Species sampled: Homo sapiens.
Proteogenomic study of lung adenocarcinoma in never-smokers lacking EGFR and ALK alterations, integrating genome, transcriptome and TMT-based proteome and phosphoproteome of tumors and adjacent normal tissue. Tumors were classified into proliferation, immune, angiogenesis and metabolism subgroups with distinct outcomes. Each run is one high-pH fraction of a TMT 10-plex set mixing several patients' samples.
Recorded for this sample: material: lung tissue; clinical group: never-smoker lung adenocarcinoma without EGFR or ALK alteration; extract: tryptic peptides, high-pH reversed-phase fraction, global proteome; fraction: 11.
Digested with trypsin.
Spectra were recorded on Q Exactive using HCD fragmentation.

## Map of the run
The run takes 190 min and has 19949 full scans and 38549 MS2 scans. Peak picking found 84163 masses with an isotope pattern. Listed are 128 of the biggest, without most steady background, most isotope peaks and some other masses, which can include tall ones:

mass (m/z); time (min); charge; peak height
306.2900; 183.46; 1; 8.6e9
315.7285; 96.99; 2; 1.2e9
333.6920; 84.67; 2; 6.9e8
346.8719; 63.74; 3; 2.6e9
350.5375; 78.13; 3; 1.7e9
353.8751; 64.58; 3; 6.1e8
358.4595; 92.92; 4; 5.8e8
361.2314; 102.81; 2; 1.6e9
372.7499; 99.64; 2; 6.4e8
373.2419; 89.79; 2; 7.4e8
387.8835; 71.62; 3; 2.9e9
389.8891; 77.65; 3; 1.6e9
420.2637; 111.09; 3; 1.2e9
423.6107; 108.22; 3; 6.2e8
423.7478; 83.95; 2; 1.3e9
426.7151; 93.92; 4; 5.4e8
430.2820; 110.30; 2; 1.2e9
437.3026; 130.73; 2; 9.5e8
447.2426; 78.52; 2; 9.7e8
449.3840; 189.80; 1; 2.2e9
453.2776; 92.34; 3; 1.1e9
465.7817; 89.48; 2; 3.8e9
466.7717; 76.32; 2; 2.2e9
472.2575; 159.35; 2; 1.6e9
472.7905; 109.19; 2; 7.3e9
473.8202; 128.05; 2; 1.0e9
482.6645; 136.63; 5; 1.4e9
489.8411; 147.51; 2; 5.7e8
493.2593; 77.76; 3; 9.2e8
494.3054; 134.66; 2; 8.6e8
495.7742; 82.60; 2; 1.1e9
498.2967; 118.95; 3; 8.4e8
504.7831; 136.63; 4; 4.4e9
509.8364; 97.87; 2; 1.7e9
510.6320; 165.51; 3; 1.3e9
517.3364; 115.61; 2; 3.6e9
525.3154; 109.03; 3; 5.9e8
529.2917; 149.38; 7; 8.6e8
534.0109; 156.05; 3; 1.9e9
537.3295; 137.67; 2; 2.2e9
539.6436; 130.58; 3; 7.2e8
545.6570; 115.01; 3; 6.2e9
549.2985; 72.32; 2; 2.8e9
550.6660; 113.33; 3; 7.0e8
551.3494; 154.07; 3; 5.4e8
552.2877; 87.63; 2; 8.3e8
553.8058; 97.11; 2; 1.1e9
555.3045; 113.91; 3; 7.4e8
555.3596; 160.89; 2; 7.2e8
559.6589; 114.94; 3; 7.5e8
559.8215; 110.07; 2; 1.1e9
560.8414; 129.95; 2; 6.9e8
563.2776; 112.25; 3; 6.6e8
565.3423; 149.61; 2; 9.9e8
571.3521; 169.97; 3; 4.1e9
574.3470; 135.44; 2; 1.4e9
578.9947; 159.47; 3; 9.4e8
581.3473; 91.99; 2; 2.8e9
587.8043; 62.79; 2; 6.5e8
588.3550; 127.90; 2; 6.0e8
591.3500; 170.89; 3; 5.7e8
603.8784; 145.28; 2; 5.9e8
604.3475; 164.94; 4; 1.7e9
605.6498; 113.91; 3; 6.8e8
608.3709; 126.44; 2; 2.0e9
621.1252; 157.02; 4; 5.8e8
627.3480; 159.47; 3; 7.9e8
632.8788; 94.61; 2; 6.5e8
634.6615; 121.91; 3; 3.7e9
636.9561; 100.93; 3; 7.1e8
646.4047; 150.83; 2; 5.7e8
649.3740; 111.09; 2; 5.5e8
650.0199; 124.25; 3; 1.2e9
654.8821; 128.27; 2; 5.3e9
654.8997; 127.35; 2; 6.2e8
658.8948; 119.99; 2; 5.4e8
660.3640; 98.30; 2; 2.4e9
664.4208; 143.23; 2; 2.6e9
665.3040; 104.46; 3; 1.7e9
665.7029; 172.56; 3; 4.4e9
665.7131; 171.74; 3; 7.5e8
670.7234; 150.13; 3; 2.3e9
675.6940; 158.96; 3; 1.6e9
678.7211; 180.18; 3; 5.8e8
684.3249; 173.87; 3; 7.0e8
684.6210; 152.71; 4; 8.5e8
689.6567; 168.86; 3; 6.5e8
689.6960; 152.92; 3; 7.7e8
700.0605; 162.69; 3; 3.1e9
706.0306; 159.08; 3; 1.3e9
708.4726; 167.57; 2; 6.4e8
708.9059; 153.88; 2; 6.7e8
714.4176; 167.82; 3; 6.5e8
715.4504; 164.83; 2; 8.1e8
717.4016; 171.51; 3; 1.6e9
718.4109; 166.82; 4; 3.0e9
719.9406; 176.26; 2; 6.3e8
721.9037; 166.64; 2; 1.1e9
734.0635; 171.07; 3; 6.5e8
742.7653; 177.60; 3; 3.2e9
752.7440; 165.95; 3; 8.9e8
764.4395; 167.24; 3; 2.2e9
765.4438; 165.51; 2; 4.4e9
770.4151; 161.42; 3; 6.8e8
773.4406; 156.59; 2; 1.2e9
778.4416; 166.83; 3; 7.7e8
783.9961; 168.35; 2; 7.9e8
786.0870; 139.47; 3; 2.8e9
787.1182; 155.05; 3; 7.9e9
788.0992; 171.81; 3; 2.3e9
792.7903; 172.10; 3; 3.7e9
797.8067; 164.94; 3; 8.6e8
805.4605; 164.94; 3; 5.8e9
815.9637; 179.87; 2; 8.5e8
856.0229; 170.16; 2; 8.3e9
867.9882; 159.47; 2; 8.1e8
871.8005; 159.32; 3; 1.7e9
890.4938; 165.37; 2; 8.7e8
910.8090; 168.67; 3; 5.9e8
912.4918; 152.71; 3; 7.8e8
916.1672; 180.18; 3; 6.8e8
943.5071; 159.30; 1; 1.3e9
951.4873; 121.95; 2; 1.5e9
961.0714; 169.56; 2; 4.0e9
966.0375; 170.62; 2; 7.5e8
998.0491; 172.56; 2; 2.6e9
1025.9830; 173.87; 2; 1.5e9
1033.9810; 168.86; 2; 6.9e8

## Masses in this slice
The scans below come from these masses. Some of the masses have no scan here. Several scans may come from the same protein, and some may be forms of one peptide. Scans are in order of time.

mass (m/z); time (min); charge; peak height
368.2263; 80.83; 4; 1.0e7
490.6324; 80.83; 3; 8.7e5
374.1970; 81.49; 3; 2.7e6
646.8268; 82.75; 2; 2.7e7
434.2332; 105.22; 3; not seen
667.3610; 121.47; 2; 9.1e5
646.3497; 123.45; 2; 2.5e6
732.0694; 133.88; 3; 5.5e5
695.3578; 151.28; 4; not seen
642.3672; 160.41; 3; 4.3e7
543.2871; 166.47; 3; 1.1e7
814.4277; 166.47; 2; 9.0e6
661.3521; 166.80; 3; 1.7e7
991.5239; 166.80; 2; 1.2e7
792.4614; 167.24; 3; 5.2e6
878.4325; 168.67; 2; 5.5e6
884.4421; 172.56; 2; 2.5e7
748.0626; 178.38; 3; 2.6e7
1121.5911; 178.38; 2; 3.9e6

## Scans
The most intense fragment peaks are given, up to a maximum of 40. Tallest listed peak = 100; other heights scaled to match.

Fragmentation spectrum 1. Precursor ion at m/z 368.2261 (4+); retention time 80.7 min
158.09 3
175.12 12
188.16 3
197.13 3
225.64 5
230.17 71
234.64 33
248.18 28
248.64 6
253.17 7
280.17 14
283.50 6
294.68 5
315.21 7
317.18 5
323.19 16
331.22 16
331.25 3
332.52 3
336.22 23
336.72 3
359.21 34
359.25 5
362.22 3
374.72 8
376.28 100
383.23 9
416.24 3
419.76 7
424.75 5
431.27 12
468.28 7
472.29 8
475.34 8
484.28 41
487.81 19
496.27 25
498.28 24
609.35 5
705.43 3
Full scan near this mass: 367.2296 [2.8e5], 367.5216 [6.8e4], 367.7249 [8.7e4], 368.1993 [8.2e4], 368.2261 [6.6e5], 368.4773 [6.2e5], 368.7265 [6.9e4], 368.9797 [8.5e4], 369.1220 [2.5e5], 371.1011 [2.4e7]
Assigned peaks:
| m/z | ion |
|---|---|
| 376.28 | y1 |
| 475.34 | y2 |
| 705.43 | y4 |
| 431.27 | y5^2+ |
| 487.81 | y6^2+ |
| 359.21 | b1 |
| 496.27 | b2 |
| 248.64 | b2^2+ |
| 609.35 | b3 |
| 383.23 | b4^2+ |
| 498.28 | b6^2+ |
| 332.52 | b6^3+ |
| 359.25 | y1-NH3 |
| 374.72 | b4-NH3^2+ |
| 424.75 | b5-H2O^2+ |
| 331.22 | a1 |
| 468.28 | a2 |
| 230.17 | intact tag |
ID: (+229.16)-EHIRTEVK(+229.16), probability 0.99

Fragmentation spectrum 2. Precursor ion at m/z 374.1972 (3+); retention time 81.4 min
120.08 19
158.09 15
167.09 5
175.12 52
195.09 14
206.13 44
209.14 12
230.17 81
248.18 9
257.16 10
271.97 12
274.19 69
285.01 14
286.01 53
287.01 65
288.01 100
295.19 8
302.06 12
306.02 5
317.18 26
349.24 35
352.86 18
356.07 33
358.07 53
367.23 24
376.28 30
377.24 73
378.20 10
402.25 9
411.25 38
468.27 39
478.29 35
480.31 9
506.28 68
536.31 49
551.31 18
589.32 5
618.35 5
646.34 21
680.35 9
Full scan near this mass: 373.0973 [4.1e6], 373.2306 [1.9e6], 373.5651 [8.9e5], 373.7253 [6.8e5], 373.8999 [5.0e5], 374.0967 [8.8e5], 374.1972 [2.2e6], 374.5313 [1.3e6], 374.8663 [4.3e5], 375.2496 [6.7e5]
Assigned peaks:
| m/z | ion |
|---|---|
| 175.12 | y1 |
| 274.19 | y2 |
| 411.25 | y3 |
| 206.13 | y3^2+ |
| 468.27 | y4 |
| 377.24 | b1 |
| 506.28 | b2 |
| 158.09 | y1-NH3 |
| 257.16 | y2-NH3 |
| 551.31 | y5-CH4SO |
| 680.35 | y6-CH4SO |
| 589.32 | b3-CH4SO |
| 646.34 | b4-CH4SO |
| 349.24 | a1 |
| 478.29 | a2 |
| 352.86 | p-CH4SO^3+ |
| 167.09 | internal GH-CO |
| 195.09 | internal GH |
| 120.08 | immonium F |
| 230.17 | intact tag |
ID: (+229.16)-FEM(+15.99)GHVR, probability 0.99

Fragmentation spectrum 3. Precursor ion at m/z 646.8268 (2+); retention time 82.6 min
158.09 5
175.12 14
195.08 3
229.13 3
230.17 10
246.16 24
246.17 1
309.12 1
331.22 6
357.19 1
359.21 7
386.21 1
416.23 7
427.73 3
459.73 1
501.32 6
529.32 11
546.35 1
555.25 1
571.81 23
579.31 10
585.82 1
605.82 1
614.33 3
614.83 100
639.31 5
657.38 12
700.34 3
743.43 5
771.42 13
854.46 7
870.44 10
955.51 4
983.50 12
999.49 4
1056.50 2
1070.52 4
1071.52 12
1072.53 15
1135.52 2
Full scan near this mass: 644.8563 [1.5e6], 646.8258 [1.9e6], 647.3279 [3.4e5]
Assigned peaks:
| m/z | ion |
|---|---|
| 175.12 | y1 |
| 246.16 | y2 |
| 359.21 | b1 |
| 416.23 | b2 |
| 529.32 | b3 |
| 657.38 | b4 |
| 771.42 | b5 |
| 158.09 | y1-NH3 |
| 229.13 | y2-NH3 |
| 357.19 | y3-H2O |
| 700.34 | y6-CH4SO |
| 870.44 | y8-CH4SO |
| 854.46 | b6-CH4SO |
| 983.50 | b7-CH4SO |
| 331.22 | a1 |
| 501.32 | a3 |
| 743.43 | a5 |
| 614.83 | p-CH4SO^2+ |
| 230.17 | intact tag |
ID: (+229.16)-EGLQNM(+15.99)EAR, probability 0.99

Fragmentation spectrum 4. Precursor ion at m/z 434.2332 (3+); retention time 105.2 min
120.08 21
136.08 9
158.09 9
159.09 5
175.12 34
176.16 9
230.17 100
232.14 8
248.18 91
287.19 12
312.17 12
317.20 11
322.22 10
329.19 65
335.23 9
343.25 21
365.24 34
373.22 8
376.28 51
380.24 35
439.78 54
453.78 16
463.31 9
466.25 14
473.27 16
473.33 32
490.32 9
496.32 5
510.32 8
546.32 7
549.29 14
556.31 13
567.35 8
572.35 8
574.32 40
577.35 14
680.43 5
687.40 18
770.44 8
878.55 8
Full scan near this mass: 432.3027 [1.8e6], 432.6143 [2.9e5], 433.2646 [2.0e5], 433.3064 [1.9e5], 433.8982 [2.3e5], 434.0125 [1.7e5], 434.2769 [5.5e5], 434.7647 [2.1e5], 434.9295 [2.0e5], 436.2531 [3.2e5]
Assigned peaks:
| m/z | ion |
|---|---|
| 175.12 | y1 |
| 232.14 | y2 |
| 329.19 | y3 |
| 466.25 | y4 |
| 287.19 | b1 |
| 473.27 | b2 |
| 574.32 | b3 |
| 687.40 | b4 |
| 158.09 | y1-NH3 |
| 312.17 | y3-NH3 |
| 556.31 | b3-H2O |
| 770.44 | b5-CH4SO |
| 546.32 | a3 |
| 159.09 | immonium W |
| 230.17 | intact tag |
ID: (+229.16)-GWTLM(+15.99)HPGR via the M+1 peak, probability 0.99

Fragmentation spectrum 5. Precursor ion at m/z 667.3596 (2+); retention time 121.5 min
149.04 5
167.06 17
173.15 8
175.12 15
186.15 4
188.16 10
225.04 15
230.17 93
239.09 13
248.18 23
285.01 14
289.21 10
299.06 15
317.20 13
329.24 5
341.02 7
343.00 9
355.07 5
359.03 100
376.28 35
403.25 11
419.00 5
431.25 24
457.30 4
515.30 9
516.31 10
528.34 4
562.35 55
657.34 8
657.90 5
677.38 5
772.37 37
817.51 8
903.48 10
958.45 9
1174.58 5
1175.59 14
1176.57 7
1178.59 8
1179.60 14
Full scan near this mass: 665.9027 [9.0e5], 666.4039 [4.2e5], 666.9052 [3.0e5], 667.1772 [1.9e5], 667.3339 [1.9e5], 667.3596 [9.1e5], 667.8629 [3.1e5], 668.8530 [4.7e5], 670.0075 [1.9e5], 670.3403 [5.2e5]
Assigned peaks:
| m/z | ion |
|---|---|
| 376.28 | y1 |
| 562.35 | y2 |
| 677.38 | y3 |
| 903.48 | y5 |
| 317.20 | b1 |
| 431.25 | b2 |
| 657.34 | b4 |
| 772.37 | b5 |
| 958.45 | b6 |
| 289.21 | a1 |
| 403.25 | a2 |
| 230.17 | intact tag |
ID: (+229.16)-SNPEDWK(+229.16), probability 0.98

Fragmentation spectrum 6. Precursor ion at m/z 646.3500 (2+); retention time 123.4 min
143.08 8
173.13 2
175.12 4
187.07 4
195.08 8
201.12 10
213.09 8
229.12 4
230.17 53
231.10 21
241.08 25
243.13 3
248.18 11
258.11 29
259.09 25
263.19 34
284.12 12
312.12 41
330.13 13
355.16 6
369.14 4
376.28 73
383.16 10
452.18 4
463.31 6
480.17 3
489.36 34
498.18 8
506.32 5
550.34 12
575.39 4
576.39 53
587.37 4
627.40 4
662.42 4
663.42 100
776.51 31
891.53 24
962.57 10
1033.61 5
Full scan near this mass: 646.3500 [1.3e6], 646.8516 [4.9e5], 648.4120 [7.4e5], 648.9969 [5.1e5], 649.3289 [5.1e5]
Assigned peaks:
| m/z | ion |
|---|---|
| 376.28 | y1 |
| 489.36 | y2 |
| 576.39 | y3 |
| 663.42 | y4 |
| 776.51 | y5 |
| 891.53 | y6 |
| 962.57 | y7 |
| 1033.61 | y8 |
| 259.09 | b2 |
| 330.13 | b3 |
| 241.08 | b2-H2O |
| 312.12 | b3-H2O |
| 383.16 | b4-H2O |
| 498.18 | b5-H2O |
| 231.10 | a2 |
| 143.08 | internal AA |
| 173.13 | internal LS-CO |
| 187.07 | internal AD |
| 201.12 | internal LS |
| 229.12 | internal DL |
| 258.11 | internal AAD |
| 230.17 | intact tag |
ID: EEAADLSSLK(+229.16), probability 0.99

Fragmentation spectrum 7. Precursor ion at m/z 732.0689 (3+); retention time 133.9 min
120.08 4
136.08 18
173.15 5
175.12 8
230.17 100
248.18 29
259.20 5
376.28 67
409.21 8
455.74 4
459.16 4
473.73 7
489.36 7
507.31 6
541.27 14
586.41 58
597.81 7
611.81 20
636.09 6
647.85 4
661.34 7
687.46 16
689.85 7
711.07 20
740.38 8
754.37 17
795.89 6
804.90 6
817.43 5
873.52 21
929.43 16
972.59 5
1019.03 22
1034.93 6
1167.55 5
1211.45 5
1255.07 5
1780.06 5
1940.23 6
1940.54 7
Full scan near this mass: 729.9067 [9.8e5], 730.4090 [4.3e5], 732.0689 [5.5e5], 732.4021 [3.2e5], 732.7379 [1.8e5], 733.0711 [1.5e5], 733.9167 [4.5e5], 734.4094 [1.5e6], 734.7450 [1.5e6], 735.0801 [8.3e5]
Assigned peaks:
| m/z | ion |
|---|---|
| 376.28 | y1 |
| 489.36 | y2 |
| 586.41 | y3 |
| 687.46 | y4 |
| 873.52 | y6 |
| 972.59 | y7 |
| 817.43 | b5 |
| 409.21 | b5^2+ |
| 473.73 | b6^2+ |
| 611.81 | b8^2+ |
| 661.34 | b9^2+ |
| 689.85 | b10^2+ |
| 754.37 | b11^2+ |
| 804.90 | b12^2+ |
| 929.43 | b6-NH3 |
| 795.89 | b12-H2O^2+ |
| 136.08 | immonium Y |
| 230.17 | intact tag |
ID: (+229.16)-VC(+57.02)GRDEYLVGETPIK(+229.16), probability 0.99

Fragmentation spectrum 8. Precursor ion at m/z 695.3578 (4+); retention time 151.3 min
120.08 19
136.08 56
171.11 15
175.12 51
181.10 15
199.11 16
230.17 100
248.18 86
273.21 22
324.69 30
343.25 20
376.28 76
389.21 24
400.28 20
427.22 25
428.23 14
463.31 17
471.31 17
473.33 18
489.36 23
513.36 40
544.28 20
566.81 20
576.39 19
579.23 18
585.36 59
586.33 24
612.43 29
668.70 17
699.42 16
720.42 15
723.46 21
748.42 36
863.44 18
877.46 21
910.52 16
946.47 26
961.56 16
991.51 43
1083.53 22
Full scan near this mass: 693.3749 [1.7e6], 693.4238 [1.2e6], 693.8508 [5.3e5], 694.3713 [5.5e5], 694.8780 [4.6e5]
Assigned peaks:
| m/z | ion |
|---|---|
| 175.12 | y1 |
| 863.44 | y7 |
| 343.25 | b1 |
| 471.31 | b2 |
| 585.36 | b4 |
| 748.42 | b5 |
| 877.46 | b6 |
| 991.51 | b7 |
| 946.47 | y8-CH4SO |
| 1083.53 | y9-CH4SO |
| 720.42 | a5 |
| 427.22 | internal PTID |
| 120.08 | immonium F |
| 136.08 | immonium Y |
| 230.17 | intact tag |
ID: (+229.16)-IQGGYENVPTIDIHM(+15.99)NQIGFER via the M+2 peak, probability 0.85

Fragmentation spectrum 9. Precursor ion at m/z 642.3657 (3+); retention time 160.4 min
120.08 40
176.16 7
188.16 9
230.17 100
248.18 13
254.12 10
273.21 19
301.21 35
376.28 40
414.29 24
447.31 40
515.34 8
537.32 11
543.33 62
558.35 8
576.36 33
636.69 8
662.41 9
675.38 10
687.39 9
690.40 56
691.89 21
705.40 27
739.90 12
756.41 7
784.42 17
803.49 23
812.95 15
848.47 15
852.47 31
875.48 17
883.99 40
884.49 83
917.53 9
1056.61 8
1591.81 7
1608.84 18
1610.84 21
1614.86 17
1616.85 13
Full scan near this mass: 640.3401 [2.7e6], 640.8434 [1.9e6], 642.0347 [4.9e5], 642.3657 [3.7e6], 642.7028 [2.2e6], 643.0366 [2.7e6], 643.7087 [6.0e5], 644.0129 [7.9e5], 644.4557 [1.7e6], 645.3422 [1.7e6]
Assigned peaks:
| m/z | ion |
|---|---|
| 376.28 | y1 |
| 447.31 | y2 |
| 576.36 | y3 |
| 705.40 | y4 |
| 852.47 | y5 |
| 691.89 | y9^2+ |
| 756.41 | y10^2+ |
| 812.95 | y11^2+ |
| 301.21 | b1 |
| 414.29 | b2 |
| 543.33 | b3 |
| 690.40 | b4 |
| 803.49 | b5 |
| 917.53 | b6 |
| 537.32 | b7^2+ |
| 675.38 | b9^2+ |
| 739.90 | b10^2+ |
| 558.35 | y3-H2O |
| 687.39 | y4-H2O |
| 1056.61 | b7-NH3 |
| 273.21 | a1 |
| 515.34 | a3 |
| 662.41 | a4 |
| 636.69 | p-NH3^3+ |
| 120.08 | immonium F |
| 230.17 | intact tag |
ID: (+229.16)-ALEFLNRFEEAK(+229.16), probability 0.99

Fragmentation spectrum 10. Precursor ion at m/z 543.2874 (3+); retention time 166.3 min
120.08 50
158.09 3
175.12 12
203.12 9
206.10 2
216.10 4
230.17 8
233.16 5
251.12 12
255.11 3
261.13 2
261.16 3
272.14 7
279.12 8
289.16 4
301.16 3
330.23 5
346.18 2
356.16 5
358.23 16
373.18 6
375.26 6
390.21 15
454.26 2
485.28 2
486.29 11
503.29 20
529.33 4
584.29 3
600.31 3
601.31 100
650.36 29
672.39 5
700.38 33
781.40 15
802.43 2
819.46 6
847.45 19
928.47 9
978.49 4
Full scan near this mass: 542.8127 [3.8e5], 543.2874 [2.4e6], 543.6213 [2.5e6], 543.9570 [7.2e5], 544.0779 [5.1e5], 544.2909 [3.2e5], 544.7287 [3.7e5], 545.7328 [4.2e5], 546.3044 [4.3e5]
Assigned peaks:
| m/z | ion |
|---|---|
| 175.12 | y1 |
| 289.16 | y2 |
| 390.21 | y3 |
| 503.29 | y4 |
| 650.36 | y5 |
| 781.40 | y6 |
| 928.47 | y7 |
| 358.23 | b1 |
| 486.29 | b2 |
| 601.31 | b3 |
| 700.38 | b4 |
| 847.45 | b5 |
| 978.49 | b6 |
| 158.09 | y1-NH3 |
| 272.14 | y2-NH3 |
| 373.18 | y3-NH3 |
| 485.28 | y4-H2O |
| 584.29 | b3-NH3 |
| 330.23 | a1 |
| 672.39 | a4 |
| 819.46 | a5 |
| 216.10 | internal TN |
| 233.16 | internal FL-CO |
| 251.12 | internal FM-CO |
| 261.16 | internal FL |
| 279.12 | internal FM |
| 120.08 | immonium F |
| 230.17 | intact tag |
ID: (+229.16)-QQDVFMFLTNR, probability 0.99

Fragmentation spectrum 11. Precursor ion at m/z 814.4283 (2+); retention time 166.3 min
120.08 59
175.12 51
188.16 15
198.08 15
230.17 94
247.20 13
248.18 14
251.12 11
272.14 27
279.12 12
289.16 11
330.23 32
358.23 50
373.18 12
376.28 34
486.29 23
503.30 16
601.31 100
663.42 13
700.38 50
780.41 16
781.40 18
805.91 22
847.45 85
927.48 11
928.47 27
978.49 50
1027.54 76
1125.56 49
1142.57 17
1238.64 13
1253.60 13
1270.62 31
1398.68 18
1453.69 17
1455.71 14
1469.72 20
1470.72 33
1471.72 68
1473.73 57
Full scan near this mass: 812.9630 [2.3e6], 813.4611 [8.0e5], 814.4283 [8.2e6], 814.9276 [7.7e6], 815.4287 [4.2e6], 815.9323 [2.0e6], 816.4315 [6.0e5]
The same neutral mass as scan 10, at another charge and at about the same time. The peaks in common include that scan's b4, b5, b6, y1, y2, y4, y6 and y7.
Assigned peaks:
| m/z | ion |
|---|---|
| 175.12 | y1 |
| 289.16 | y2 |
| 503.30 | y4 |
| 781.40 | y6 |
| 928.47 | y7 |
| 1027.54 | y8 |
| 1142.57 | y9 |
| 1270.62 | y10 |
| 358.23 | b1 |
| 486.29 | b2 |
| 601.31 | b3 |
| 700.38 | b4 |
| 847.45 | b5 |
| 978.49 | b6 |
| 1125.56 | b7 |
| 1238.64 | b8 |
| 272.14 | y2-NH3 |
| 373.18 | y3-NH3 |
| 1253.60 | y10-NH3 |
| 330.23 | a1 |
| 805.91 | p-NH3^2+ |
| 251.12 | internal FM-CO |
| 279.12 | internal FM |
| 120.08 | immonium F |
| 230.17 | intact tag |
ID: (+229.16)-QQDVFMFLTNR, probability 0.99

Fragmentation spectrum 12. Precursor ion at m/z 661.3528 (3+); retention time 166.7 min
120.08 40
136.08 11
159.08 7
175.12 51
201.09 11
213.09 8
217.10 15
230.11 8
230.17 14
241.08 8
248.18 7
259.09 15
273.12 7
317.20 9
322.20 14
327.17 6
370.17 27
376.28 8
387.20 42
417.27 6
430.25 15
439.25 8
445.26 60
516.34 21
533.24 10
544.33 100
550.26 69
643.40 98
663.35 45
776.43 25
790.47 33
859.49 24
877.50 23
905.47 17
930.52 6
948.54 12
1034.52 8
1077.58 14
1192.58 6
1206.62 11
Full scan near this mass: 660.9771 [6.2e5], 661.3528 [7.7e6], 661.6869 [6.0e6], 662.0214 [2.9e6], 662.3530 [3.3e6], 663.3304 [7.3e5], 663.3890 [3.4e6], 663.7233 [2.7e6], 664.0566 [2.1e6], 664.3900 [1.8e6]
Assigned peaks:
| m/z | ion |
|---|---|
| 175.12 | y1 |
| 387.20 | y3 |
| 550.26 | y4 |
| 663.35 | y5 |
| 776.43 | y6 |
| 905.47 | y7 |
| 1034.52 | y8 |
| 1192.58 | y10 |
| 317.20 | b1 |
| 445.26 | b2 |
| 544.33 | b3 |
| 643.40 | b4 |
| 790.47 | b5 |
| 877.50 | b6 |
| 948.54 | b7 |
| 1077.58 | b8 |
| 1206.62 | b9 |
| 273.12 | y2-NH3 |
| 370.17 | y3-NH3 |
| 533.24 | y4-NH3 |
| 859.49 | b6-H2O |
| 930.52 | b7-H2O |
| 417.27 | a2 |
| 516.34 | a3 |
| 159.08 | internal SA |
| 201.09 | internal AE |
| 213.09 | internal PD |
| 241.08 | internal EE-H2O |
| 259.09 | internal EE |
| 120.08 | immonium F |
| 136.08 | immonium Y |
| 230.17 | intact tag |
ID: (+229.16)-SQVVFSAEELIYPDR, probability 0.99

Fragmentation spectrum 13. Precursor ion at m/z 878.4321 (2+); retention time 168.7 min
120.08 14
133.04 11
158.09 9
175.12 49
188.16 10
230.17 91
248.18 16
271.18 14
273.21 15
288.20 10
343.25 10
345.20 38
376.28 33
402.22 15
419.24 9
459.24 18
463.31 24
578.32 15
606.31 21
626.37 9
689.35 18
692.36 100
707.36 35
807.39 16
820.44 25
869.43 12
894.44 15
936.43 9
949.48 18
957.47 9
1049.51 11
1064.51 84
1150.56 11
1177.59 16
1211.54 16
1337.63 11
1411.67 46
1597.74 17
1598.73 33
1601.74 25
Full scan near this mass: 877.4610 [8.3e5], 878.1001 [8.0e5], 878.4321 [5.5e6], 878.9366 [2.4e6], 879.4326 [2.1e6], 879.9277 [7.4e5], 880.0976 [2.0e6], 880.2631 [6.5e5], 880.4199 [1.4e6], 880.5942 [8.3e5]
Assigned peaks:
| m/z | ion |
|---|---|
| 175.12 | y1 |
| 288.20 | y2 |
| 419.24 | y3 |
| 692.36 | y5 |
| 807.39 | y6 |
| 936.43 | y7 |
| 1049.51 | y8 |
| 1150.56 | y9 |
| 1411.67 | y12 |
| 345.20 | b1 |
| 402.22 | b2 |
| 459.24 | b3 |
| 606.31 | b4 |
| 707.36 | b5 |
| 820.44 | b6 |
| 949.48 | b7 |
| 1064.51 | b8 |
| 1177.59 | b9 |
| 1337.63 | b10 |
| 158.09 | y1-NH3 |
| 271.18 | y2-NH3 |
| 689.35 | b5-H2O |
| 578.32 | a4 |
| 869.43 | p-H2O^2+ |
| 120.08 | immonium F |
| 133.04 | immonium C(cam) |
| 230.17 | intact tag |
ID: (+229.16)-DGGFTLEDIC(+57.02)MLR, probability 0.99

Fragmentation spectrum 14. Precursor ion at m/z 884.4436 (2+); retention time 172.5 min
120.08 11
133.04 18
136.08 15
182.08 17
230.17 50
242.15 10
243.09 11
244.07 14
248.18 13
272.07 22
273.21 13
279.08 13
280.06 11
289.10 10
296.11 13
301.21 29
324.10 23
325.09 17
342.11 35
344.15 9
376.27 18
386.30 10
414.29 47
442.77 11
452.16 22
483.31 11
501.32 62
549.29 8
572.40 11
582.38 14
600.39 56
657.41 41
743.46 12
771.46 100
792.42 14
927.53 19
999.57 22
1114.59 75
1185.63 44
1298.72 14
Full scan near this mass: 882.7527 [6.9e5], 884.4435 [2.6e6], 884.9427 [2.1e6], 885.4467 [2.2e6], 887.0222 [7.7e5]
Assigned peaks:
| m/z | ion |
|---|---|
| 182.08 | y1 |
| 342.11 | y2 |
| 301.21 | b1 |
| 414.29 | b2 |
| 501.32 | b3 |
| 600.39 | b4 |
| 657.41 | b5 |
| 771.46 | b6 |
| 999.57 | b8 |
| 1114.59 | b9 |
| 1185.63 | b10 |
| 1298.72 | b11 |
| 324.10 | y2-H2O |
| 452.16 | y3-H2O |
| 483.31 | b3-H2O |
| 582.38 | b4-H2O |
| 273.21 | a1 |
| 386.30 | a2 |
| 572.40 | a4 |
| 743.46 | a6 |
| 242.15 | internal LQ |
| 289.10 | internal QC(+57.02) |
| 344.15 | internal IDD |
| 133.04 | immonium C(cam) |
| 136.08 | immonium Y |
| 230.17 | intact tag |
ID: (+229.16)-ALSVGNIDDALQC(+57.02)Y, probability 0.99

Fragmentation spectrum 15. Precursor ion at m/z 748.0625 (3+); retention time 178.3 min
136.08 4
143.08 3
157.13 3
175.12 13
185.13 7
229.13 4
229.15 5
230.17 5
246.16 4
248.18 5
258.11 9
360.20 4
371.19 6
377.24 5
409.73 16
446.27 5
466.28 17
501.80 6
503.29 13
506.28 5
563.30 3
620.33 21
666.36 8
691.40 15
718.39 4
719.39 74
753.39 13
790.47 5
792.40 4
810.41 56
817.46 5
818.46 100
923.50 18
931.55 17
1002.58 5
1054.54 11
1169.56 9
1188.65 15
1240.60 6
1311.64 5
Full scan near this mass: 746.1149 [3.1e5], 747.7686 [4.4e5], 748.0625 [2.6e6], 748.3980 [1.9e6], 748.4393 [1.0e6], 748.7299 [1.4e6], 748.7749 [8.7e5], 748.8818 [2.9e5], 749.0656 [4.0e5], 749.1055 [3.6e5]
Assigned peaks:
| m/z | ion |
|---|---|
| 175.12 | y1 |
| 246.16 | y2 |
| 446.27 | y4 |
| 503.29 | y5 |
| 666.36 | y6 |
| 753.39 | y7 |
| 810.41 | y8 |
| 923.50 | y9 |
| 1054.54 | y10 |
| 1169.56 | y11 |
| 1240.60 | y12 |
| 1311.64 | y13 |
| 377.24 | b1 |
| 506.28 | b2 |
| 563.30 | b3 |
| 620.33 | b4 |
| 719.39 | b5 |
| 818.46 | b6 |
| 931.55 | b7 |
| 1002.58 | b8 |
| 1188.65 | b10 |
| 229.13 | y2-NH3 |
| 792.40 | y8-H2O |
| 691.40 | a5 |
| 790.47 | a6 |
| 143.08 | internal AA |
| 157.13 | internal IA-CO |
| 185.13 | internal IA |
| 258.11 | internal AAD |
| 371.19 | internal IAAD |
| 136.08 | immonium Y |
| 230.17 | intact tag |
ID: (+229.16)-FEGGVVIAADMLGSYGSLAR, probability 0.99

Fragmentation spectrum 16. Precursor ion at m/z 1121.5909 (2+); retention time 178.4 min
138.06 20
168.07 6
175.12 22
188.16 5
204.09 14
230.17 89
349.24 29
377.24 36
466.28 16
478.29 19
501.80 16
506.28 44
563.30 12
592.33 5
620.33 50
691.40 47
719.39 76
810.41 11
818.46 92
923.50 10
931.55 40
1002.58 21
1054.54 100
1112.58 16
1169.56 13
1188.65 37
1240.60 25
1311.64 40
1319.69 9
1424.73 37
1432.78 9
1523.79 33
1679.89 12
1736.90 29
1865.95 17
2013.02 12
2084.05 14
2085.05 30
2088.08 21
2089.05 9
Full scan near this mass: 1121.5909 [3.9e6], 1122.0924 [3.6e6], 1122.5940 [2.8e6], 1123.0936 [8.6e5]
Same neutral mass as scan 15, at another charge and at about the same time. Shared peaks include that scan's b10, y1, y8, y9, y10, y11, y12 and y13.
Assigned peaks:
| m/z | ion |
|---|---|
| 175.12 | y1 |
| 810.41 | y8 |
| 923.50 | y9 |
| 1054.54 | y10 |
| 1169.56 | y11 |
| 1240.60 | y12 |
| 1311.64 | y13 |
| 1424.73 | y14 |
| 1523.79 | y15 |
| 1679.89 | y17 |
| 1736.90 | y18 |
| 1865.95 | y19 |
| 377.24 | b1 |
| 506.28 | b2 |
| 563.30 | b3 |
| 620.33 | b4 |
| 719.39 | b5 |
| 818.46 | b6 |
| 931.55 | b7 |
| 1002.58 | b8 |
| 1188.65 | b10 |
| 1319.69 | b11 |
| 1432.78 | b12 |
| 349.24 | a1 |
| 478.29 | a2 |
| 592.33 | a4 |
| 691.40 | a5 |
| 1112.58 | p-H2O^2+ |
| 230.17 | intact tag |
ID: (+229.16)-FEGGVVIAADMLGSYGSLAR, probability 0.99

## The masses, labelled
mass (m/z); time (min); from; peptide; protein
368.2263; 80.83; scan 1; (+229.16)-EHIRTEVK(+229.16); PRXL2A
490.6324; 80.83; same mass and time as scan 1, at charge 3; (+229.16)-EHIRTEVK(+229.16); PRXL2A
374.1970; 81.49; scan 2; (+229.16)-FEM(+15.99)GHVR; PLOD1
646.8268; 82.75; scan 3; (+229.16)-EGLQNM(+15.99)EAR; STIP1
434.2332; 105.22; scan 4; (+229.16)-GWTLM(+15.99)HPGR via the M+1 peak; PLOD1
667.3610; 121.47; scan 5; (+229.16)-SNPEDWK(+229.16); PLOD1
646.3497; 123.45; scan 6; EEAADLSSLK(+229.16); PRXL2A
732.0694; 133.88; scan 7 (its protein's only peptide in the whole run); (+229.16)-VC(+57.02)GRDEYLVGETPIK(+229.16); PIK3CG (rests on one peptide)
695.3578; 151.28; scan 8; (+229.16)-IQGGYENVPTIDIHM(+15.99)NQIGFER via the M+2 peak; PLOD1
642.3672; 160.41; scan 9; (+229.16)-ALEFLNRFEEAK(+229.16); STIP1
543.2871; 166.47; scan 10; (+229.16)-QQDVFMFLTNR; PLOD1
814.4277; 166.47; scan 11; (+229.16)-QQDVFMFLTNR; PLOD1
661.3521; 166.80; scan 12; (+229.16)-SQVVFSAEELIYPDR; PLOD1
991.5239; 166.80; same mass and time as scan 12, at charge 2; (+229.16)-SQVVFSAEELIYPDR; PLOD1
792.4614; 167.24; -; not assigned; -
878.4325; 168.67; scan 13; (+229.16)-DGGFTLEDIC(+57.02)MLR; MTMR14
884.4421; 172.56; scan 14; (+229.16)-ALSVGNIDDALQC(+57.02)Y; STIP1
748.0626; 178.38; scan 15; (+229.16)-FEGGVVIAADMLGSYGSLAR; PSMB4
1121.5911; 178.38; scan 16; (+229.16)-FEGGVVIAADMLGSYGSLAR; PSMB4

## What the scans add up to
- Scans 1 and 6: 2 peptides of Peroxiredoxin-like 2A (PRXL2A, Q9BRX8). These scans cover residues 90-99 and 115-122 of its 229 residues.
- Scans 2, 4, 5, 8, 10, 11 and 12: 6 peptides of Procollagen-lysine,2-oxoglutarate 5-dioxygenase 1 (PLOD1, Q02809). These scans cover residues 122-136, 221-227, 489-499, 525-531, 589-610 and 695-703 of its 727 residues.
- Scans 3, 9 and 14: 3 peptides of Stress-induced-phosphoprotein 1 (STIP1, P31948). These scans cover residues 14-27, 81-92 and 110-118 of its 543 residues.